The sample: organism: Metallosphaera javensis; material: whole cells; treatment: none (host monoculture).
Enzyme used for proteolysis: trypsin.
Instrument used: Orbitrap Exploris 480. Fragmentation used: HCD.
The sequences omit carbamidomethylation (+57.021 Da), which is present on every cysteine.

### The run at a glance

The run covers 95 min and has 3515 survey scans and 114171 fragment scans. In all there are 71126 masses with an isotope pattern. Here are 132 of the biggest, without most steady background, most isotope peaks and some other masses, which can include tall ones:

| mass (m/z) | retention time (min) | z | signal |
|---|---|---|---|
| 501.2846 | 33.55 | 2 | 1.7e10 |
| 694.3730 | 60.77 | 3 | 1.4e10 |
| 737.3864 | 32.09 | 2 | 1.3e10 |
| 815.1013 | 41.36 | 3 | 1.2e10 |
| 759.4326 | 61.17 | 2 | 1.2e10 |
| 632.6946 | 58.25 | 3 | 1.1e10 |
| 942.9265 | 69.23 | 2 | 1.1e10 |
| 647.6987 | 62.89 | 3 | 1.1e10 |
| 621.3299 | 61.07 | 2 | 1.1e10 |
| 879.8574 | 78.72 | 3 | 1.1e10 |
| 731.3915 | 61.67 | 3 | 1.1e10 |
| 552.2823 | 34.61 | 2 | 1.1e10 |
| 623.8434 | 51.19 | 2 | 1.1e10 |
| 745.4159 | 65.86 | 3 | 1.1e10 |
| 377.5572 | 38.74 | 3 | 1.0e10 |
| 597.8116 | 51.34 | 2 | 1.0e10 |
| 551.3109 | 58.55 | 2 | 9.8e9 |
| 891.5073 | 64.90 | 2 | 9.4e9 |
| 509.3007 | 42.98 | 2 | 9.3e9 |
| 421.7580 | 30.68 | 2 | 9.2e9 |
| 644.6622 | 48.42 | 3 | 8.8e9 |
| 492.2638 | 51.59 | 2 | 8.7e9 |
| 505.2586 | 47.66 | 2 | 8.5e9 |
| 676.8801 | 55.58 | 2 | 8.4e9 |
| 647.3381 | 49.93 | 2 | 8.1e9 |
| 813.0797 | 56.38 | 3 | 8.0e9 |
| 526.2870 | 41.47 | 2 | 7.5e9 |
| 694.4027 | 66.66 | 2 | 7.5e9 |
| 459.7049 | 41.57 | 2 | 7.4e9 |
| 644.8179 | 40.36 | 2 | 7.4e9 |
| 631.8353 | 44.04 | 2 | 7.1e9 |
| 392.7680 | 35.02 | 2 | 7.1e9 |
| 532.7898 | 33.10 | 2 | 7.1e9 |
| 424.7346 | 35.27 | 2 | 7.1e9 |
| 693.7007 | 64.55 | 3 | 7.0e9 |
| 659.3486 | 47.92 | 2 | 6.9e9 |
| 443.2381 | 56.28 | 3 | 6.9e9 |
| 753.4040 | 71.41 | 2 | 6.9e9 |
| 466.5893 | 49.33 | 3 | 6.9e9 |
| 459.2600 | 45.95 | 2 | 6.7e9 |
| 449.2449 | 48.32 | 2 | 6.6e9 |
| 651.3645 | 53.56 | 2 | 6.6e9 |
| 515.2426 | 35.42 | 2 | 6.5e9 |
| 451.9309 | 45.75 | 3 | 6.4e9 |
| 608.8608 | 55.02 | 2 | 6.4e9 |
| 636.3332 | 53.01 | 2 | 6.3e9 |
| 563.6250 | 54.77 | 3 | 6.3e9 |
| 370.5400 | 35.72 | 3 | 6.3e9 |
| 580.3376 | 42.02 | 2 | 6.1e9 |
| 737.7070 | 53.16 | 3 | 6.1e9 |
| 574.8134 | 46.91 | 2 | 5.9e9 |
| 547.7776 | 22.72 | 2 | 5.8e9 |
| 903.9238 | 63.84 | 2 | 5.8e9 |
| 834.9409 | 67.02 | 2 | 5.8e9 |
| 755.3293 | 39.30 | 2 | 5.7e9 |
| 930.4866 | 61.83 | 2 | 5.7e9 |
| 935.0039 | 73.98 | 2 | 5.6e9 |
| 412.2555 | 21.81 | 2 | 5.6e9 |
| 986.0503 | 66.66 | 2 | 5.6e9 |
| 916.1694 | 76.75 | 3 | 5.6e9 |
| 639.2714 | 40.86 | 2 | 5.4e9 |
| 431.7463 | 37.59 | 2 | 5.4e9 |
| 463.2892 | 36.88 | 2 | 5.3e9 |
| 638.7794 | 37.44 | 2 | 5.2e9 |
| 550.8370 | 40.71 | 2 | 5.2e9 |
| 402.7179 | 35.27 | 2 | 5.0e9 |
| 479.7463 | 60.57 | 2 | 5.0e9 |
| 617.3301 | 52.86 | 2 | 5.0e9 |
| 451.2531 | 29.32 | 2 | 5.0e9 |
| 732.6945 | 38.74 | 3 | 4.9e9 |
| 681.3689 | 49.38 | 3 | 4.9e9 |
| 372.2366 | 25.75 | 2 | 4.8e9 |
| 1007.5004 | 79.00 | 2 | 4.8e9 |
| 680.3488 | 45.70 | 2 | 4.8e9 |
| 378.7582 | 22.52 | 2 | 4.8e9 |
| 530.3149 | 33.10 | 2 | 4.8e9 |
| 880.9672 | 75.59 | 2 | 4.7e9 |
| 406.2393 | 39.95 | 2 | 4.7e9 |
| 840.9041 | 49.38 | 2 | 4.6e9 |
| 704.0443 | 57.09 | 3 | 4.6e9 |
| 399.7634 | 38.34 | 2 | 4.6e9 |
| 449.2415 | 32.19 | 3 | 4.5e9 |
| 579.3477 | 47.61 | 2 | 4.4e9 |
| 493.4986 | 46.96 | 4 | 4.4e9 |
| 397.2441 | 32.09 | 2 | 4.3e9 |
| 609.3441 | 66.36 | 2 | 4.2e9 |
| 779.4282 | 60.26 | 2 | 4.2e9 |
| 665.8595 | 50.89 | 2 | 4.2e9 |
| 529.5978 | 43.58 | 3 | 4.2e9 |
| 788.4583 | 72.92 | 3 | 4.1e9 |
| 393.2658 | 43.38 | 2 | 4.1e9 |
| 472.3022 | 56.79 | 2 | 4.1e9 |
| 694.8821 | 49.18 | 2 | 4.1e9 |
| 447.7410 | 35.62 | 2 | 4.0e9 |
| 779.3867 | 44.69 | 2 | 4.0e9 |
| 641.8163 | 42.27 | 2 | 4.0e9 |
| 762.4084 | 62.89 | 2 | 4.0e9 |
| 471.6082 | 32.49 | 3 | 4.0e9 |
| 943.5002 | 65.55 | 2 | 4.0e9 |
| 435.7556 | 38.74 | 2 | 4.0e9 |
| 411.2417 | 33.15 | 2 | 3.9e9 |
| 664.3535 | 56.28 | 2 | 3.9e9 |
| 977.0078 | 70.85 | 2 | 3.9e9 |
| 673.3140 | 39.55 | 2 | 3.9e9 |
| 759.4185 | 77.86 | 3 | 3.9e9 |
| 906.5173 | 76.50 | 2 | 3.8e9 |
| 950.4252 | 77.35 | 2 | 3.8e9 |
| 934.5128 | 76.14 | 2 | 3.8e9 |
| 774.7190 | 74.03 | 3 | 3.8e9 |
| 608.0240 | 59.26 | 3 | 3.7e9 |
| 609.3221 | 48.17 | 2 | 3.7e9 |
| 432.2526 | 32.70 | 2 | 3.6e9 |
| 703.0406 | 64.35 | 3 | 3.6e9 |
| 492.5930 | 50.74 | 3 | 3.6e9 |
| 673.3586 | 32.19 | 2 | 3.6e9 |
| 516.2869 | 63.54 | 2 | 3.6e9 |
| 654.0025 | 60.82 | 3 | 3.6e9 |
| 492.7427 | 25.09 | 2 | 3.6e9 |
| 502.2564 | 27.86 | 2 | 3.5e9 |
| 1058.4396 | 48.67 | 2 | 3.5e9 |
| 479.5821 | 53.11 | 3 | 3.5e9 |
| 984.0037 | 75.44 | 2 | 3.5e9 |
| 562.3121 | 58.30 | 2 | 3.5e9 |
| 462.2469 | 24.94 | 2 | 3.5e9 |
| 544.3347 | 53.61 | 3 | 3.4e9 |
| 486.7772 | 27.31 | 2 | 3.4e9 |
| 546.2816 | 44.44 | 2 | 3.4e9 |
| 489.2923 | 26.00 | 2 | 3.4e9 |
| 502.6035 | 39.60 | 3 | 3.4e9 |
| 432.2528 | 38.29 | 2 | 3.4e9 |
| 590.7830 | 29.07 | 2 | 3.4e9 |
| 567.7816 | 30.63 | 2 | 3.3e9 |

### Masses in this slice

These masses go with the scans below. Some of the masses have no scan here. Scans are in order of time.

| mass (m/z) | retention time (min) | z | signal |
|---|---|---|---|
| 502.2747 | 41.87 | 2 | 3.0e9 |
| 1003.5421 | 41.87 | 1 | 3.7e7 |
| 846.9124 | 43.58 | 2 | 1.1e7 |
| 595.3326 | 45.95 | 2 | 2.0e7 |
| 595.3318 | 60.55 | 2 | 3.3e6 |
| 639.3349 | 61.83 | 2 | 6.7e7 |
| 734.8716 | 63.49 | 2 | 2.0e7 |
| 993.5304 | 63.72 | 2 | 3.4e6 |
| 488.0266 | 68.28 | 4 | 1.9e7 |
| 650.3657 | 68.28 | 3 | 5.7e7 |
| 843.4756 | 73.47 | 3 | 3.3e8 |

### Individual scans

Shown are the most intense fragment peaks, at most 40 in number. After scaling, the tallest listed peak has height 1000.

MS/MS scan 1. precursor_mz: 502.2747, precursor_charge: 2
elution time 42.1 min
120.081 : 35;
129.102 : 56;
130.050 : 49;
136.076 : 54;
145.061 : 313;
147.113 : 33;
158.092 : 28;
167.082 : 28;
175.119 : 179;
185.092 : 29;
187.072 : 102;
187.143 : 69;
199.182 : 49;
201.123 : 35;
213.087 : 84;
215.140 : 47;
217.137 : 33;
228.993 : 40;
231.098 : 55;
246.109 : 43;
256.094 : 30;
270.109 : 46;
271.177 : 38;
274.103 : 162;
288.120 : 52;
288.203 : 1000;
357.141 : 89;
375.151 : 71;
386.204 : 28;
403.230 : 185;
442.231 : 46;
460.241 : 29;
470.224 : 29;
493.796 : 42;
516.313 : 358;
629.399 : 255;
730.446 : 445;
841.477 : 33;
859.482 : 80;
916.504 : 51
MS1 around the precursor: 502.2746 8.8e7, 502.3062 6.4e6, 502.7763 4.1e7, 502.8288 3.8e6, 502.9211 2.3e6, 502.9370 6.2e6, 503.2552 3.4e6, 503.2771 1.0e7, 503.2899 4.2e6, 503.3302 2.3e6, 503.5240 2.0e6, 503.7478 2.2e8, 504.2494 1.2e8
Rank 1: SGETLIDIR
Confidence in the match: 99%
Peak identities:
m/z 288.203: y2
m/z 730.446: y6
m/z 516.313: y4
m/z 145.061: b2
m/z 629.399: y5
m/z 403.230: y3
m/z 175.119: y1
m/z 274.103: b3
m/z 187.072: int(GE)
m/z 357.141: b4-H2O
m/z 213.087: int(ET-H2O)
m/z 859.482: y7
m/z 375.151: b4
m/z 187.143: int(TL-CO)
m/z 231.098: int(ET)
m/z 288.120: int(GET)
m/z 916.504: y8
m/z 215.140: int(TL)
m/z 270.109: int(GET-H2O)
m/z 246.109: a3
m/z 271.177: y2-NH3
m/z 841.477: y7-H2O
m/z 256.094: b3-H2O
m/z 470.224: b5-H2O
m/z 386.204: y3-NH3
m/z 158.092: y1-NH3

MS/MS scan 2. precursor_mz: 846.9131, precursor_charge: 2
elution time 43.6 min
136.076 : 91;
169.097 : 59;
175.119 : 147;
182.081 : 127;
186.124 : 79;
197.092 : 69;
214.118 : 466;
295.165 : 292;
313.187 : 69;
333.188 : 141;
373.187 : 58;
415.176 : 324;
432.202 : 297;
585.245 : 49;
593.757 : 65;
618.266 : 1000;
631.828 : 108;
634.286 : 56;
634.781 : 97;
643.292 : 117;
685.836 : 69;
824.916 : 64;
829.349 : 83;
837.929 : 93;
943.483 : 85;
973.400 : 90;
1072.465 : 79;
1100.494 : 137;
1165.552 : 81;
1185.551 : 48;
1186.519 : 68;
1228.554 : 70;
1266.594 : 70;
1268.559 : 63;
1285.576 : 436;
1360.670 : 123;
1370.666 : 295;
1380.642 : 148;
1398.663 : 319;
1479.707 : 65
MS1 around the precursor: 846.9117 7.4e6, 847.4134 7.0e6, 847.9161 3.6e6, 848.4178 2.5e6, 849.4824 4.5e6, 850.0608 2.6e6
Rank 1: VNVNTGDREDQGILY
Confidence in the match: 99%
Peak identities:
m/z 214.118: b2
m/z 1285.576: b12
m/z 1398.663: b13
m/z 1370.666: a13
m/z 295.165: y2
m/z 1380.642: y12
m/z 1100.494: b10
m/z 182.081: y1
m/z 643.292: b12^2
m/z 634.781: b12-NH3^2
m/z 136.076: imm(Y)
m/z 1165.552: y10
m/z 186.124: a2
m/z 1228.554: b11
m/z 1266.594: y11
m/z 197.092: b2-NH3
m/z 313.187: b3
m/z 1479.707: y13
m/z 1268.559: b12-NH3
m/z 634.286: b12-H2O^2

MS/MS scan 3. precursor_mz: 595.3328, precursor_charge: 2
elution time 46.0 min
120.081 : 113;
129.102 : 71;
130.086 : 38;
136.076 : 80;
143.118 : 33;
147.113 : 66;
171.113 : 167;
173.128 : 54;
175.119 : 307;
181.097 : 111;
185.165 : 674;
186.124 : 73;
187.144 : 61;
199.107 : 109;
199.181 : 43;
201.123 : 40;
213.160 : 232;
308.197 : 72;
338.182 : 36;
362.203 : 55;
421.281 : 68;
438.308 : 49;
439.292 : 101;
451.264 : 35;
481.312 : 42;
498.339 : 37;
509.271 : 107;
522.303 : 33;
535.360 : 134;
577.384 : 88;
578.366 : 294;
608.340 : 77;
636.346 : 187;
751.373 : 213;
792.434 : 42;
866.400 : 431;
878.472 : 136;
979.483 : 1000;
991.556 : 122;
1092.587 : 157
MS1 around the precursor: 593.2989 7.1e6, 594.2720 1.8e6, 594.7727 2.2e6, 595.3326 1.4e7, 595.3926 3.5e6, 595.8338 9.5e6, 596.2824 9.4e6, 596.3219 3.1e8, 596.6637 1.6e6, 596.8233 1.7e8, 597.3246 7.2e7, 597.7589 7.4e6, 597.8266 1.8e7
Rank 1: PTLGNVVFGSAK
Confidence in the match: 99%
Peak identities:
m/z 171.113: a2
m/z 878.472: y9
m/z 991.556: y10
m/z 120.081: imm(F)
m/z 181.097: b2-H2O
m/z 199.107: b2
m/z 509.271: y5
m/z 608.340: y6
m/z 129.102: y1-H2O
m/z 147.113: y1
m/z 362.203: y4
m/z 201.123: y2-NH3
m/z 130.086: y1-NH3

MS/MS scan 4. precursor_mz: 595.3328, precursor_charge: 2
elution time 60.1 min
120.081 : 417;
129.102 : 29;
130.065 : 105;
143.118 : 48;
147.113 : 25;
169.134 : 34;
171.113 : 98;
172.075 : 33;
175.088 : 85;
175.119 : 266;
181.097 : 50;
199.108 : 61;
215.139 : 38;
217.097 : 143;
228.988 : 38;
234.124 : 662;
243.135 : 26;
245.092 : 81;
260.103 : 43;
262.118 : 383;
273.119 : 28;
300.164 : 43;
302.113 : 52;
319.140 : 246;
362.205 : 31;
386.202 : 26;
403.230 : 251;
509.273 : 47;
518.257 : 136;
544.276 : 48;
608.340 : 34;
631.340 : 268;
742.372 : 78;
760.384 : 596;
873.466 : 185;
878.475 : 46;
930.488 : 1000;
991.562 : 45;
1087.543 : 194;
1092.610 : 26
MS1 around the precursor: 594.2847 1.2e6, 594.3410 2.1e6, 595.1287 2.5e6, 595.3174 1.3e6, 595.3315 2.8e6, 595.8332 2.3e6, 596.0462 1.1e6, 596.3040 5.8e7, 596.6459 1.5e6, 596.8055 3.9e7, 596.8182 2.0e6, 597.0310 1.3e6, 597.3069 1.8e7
The same precursor as scan 3, but 14 min later. Shared peaks include scan 3's b2, y1, y4, y5, y6, y9 and y10.
Rank 1: PTLGNVVFGSAK
Confidence in the match: 90%
Peak identities:
m/z 120.081: imm(F)
m/z 171.113: a2
m/z 199.108: b2
m/z 181.097: b2-H2O
m/z 509.273: y5
m/z 878.475: y9
m/z 991.562: y10
m/z 608.340: y6
m/z 362.205: y4
m/z 129.102: y1-H2O
m/z 1092.610: y11
m/z 147.113: y1

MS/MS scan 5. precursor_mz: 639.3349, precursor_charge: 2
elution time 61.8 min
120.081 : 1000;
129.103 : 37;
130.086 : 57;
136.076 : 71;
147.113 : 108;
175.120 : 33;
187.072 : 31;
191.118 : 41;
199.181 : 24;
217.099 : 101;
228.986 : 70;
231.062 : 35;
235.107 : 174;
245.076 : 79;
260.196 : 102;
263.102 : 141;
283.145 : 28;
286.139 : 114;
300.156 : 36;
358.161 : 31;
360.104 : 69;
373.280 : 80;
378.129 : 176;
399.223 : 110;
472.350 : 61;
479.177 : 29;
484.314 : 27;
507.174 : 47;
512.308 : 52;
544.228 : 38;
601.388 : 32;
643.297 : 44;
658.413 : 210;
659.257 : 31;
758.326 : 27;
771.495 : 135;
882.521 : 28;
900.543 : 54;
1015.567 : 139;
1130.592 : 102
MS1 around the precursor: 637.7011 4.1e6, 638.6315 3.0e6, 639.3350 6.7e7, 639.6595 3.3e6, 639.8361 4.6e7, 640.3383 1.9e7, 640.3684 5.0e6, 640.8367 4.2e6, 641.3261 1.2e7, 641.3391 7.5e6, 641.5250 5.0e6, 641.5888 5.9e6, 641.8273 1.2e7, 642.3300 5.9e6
Rank 1: FDDELGEVLIK
Confidence in the match: 99%
Peak identities:
m/z 120.081: imm(F)
m/z 658.413: y6
m/z 378.129: b3
m/z 235.107: a2
m/z 263.102: b2
m/z 1015.567: y9
m/z 771.495: y7
m/z 286.139: int(GEV)
m/z 399.223: int(LGEV)
m/z 147.113: y1
m/z 1130.592: y10
m/z 260.196: y2
m/z 373.280: y3
m/z 245.076: int(DE)
m/z 360.104: int(DDE)
m/z 472.350: y4
m/z 130.086: y1-NH3
m/z 900.543: y8
m/z 507.174: b4
m/z 129.103: y1-H2O
m/z 300.156: int(ELG)
m/z 231.062: int(DD)
m/z 601.388: y5
m/z 358.161: int(DEL)
m/z 187.072: int(GE)
m/z 479.177: a4
m/z 882.521: y8-H2O

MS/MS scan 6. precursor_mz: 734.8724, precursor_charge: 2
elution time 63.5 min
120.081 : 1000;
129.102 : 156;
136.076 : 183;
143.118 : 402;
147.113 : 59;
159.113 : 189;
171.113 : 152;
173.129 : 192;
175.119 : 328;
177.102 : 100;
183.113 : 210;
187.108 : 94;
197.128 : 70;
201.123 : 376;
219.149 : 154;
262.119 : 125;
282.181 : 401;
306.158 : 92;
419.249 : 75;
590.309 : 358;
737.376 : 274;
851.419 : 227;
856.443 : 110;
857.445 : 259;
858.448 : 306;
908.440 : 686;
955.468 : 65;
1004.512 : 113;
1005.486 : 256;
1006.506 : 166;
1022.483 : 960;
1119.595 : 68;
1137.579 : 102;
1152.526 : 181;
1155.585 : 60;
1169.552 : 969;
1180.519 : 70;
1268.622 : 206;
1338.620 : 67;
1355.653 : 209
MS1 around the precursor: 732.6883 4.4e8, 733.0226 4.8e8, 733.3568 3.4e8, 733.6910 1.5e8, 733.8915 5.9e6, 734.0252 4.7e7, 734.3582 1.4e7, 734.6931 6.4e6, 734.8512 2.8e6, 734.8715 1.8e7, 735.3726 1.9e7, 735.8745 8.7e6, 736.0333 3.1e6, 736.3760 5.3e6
Rank 1: ISVFNGNFGNLMR
Confidence in the match: 99%
Peak identities:
m/z 120.081: imm(F)
m/z 1169.552: y10
m/z 1022.483: y9
m/z 908.440: y8
m/z 282.181: b3-H2O
m/z 201.123: b2
m/z 590.309: y5
m/z 175.119: y1
m/z 737.376: y6
m/z 851.419: y7
m/z 183.113: b2-H2O
m/z 1355.653: y12
m/z 1268.622: y11
m/z 173.129: a2
m/z 159.113: int(SV-CO)
m/z 1152.526: y10-NH3
m/z 262.119: int(FN)
m/z 187.108: int(SV)
m/z 306.158: y2
m/z 1338.620: y12-NH3

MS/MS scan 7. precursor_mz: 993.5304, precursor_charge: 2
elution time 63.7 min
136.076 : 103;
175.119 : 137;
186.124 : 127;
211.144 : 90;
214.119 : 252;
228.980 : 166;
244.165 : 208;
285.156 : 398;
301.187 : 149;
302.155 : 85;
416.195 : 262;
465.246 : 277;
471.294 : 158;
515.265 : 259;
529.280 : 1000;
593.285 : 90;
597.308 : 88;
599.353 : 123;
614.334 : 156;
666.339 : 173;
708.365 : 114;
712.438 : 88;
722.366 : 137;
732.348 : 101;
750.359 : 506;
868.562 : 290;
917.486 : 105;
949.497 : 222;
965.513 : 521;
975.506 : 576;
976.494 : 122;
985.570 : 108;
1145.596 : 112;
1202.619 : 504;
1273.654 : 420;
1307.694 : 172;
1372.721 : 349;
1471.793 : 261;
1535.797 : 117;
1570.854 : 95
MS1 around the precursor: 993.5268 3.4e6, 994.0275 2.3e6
Rank 1: NVAMVVVAGCSSVIQGIGPK
Confidence in the match: 99%
Peak identities:
m/z 1202.619: y12
m/z 1273.654: y13
m/z 285.156: b3
m/z 1372.721: y14
m/z 416.195: b4
m/z 1471.793: y15
m/z 515.265: b5
m/z 214.119: b2
m/z 244.165: y2
m/z 471.294: y5
m/z 614.334: b6
m/z 301.187: y3
m/z 186.124: a2
m/z 599.353: y6
m/z 1145.596: y11
m/z 985.570: y10
m/z 1570.854: y16
m/z 712.438: y7
m/z 597.308: b6-NH3
m/z 302.155: int(VAM)

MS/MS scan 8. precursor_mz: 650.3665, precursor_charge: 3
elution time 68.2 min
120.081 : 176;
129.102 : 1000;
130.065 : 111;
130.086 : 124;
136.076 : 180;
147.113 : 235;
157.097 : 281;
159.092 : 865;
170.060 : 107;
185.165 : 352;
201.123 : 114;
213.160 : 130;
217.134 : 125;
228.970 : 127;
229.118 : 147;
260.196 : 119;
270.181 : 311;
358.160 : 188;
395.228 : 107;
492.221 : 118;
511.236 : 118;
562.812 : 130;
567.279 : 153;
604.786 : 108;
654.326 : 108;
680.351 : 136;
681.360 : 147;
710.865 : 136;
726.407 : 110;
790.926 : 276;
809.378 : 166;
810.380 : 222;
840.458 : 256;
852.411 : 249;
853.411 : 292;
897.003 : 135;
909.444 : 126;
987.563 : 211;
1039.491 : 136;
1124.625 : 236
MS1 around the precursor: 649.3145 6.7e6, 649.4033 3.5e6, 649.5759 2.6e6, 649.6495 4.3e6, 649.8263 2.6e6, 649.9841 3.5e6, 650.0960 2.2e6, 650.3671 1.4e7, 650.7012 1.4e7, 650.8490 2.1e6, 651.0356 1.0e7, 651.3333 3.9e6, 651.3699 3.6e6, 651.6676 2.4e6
Rank 1: GVLVEEVVHSIHNYLLK
Confidence in the match: 99%
Peak identities:
m/z 129.102: a2
m/z 185.165: int(VL-CO)
m/z 270.181: b3
m/z 157.097: b2
m/z 790.926: y13^2
m/z 840.458: y14^2
m/z 1124.625: y9
m/z 147.113: y1
m/z 987.563: y8
m/z 358.160: int(VEE)
m/z 136.076: imm(Y)
m/z 229.118: int(VE)
m/z 897.003: y15^2
m/z 213.160: int(VL)
m/z 562.812: y9^2
m/z 130.086: y1-NH3
m/z 260.196: y2
m/z 201.123: int(SI)
m/z 726.407: b7

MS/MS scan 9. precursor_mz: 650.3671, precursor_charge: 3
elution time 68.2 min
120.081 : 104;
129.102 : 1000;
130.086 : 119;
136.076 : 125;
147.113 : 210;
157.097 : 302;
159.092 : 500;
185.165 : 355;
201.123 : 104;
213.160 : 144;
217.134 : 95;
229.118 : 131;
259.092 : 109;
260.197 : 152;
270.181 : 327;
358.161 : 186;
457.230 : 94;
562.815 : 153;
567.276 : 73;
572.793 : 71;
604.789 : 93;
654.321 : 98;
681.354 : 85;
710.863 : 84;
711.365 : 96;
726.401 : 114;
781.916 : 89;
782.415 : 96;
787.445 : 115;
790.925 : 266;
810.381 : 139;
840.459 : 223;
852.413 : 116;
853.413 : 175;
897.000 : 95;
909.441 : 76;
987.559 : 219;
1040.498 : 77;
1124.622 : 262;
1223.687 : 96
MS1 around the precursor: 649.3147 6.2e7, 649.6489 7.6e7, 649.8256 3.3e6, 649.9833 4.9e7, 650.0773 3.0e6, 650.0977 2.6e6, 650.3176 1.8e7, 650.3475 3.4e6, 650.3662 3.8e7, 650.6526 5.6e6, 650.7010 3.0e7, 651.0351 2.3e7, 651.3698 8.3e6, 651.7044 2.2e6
Same precursor as scan 8 and at about the same time. Recurring here: that scan's y1, y2, y8, y9, y9^2, y13^2, y14^2 and y15^2.
Rank 1: GVLVEEVVHSIHNYLLK
Confidence in the match: 99%
Peak identities:
m/z 129.102: a2
m/z 185.165: int(VL-CO)
m/z 270.181: b3
m/z 157.097: b2
m/z 790.925: y13^2
m/z 1124.622: y9
m/z 840.459: y14^2
m/z 987.559: y8
m/z 147.113: y1
m/z 358.161: int(VEE)
m/z 562.815: y9^2
m/z 260.197: y2
m/z 213.160: int(VL)
m/z 229.118: int(VE)
m/z 136.076: imm(Y)
m/z 130.086: y1-NH3
m/z 787.445: y6
m/z 726.401: b7
m/z 259.092: int(EE)
m/z 201.123: int(SI)
m/z 782.415: y13-NH3^2
m/z 1223.687: y10
m/z 897.000: y15^2
m/z 457.230: int(VEEV)
m/z 781.916: y13-H2O^2

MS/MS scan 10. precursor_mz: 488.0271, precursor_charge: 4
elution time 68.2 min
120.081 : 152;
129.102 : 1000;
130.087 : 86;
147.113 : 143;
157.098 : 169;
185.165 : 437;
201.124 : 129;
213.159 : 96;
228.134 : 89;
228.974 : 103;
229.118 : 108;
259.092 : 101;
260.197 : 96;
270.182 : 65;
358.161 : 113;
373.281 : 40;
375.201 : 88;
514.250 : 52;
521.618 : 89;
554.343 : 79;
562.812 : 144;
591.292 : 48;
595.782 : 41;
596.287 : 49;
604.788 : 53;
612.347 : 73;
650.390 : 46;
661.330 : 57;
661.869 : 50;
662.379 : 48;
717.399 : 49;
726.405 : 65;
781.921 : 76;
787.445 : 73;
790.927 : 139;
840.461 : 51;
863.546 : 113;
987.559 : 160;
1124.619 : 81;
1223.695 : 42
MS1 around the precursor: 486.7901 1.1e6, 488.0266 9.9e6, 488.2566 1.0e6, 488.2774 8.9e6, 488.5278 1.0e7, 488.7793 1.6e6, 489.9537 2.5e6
Same neutral mass as scan 9, in a different charge state and at about the same time. The peaks in common include scan 9's y2, y6, y8, y9, y9^2, y10, y13^2 and y14^2.
Rank 1: GVLVEEVVHSIHNYLLK
Confidence in the match: 99%
Peak identities:
m/z 129.102: a2
m/z 185.165: int(VL-CO)
m/z 157.098: b2
m/z 987.559: y8
m/z 562.812: y9^2
m/z 147.113: y1
m/z 790.927: y13^2
m/z 201.124: int(SI)
m/z 358.161: int(VEE)
m/z 229.118: int(VE)
m/z 259.092: int(EE)
m/z 260.197: y2
m/z 213.159: int(VL)
m/z 130.087: y1-NH3
m/z 1124.619: y9
m/z 781.921: y13-H2O^2
m/z 787.445: y6
m/z 612.347: y10^2
m/z 726.405: b7
m/z 270.182: b3
m/z 840.461: y14^2
m/z 717.399: y12-H2O^2
m/z 650.390: y5
m/z 1223.695: y10
m/z 373.281: y3

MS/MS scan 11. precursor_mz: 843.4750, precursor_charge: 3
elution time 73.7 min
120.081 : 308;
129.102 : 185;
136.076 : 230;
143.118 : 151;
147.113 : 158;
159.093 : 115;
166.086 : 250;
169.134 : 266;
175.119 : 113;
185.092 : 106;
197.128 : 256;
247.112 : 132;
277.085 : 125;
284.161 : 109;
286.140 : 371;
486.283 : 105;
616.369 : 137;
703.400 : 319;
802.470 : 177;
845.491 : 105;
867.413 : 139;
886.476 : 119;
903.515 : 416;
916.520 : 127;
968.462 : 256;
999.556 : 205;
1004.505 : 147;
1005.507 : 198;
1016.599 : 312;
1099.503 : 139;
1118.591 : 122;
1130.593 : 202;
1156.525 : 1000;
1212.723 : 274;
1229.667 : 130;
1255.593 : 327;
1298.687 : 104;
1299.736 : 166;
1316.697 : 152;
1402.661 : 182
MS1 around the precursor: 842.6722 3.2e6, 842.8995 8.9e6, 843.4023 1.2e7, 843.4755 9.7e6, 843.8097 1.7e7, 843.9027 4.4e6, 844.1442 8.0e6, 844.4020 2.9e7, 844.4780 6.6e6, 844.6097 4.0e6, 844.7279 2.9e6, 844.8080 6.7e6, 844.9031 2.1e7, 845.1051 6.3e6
Rank 1: no reliable match

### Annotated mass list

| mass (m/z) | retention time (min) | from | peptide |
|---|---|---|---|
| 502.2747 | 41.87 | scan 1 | SGETLIDIR |
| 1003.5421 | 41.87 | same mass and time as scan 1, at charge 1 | SGETLIDIR |
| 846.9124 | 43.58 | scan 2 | VNVNTGDREDQGILY |
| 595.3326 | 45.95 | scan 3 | PTLGNVVFGSAK |
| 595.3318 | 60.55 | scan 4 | PTLGNVVFGSAK |
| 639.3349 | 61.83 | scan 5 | FDDELGEVLIK |
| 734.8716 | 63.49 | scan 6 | ISVFNGNFGNLMR |
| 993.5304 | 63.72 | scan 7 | NVAMVVVAGCSSVIQGIGPK |
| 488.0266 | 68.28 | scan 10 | GVLVEEVVHSIHNYLLK |
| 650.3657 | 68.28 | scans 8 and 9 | GVLVEEVVHSIHNYLLK |
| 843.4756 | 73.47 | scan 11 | unknown |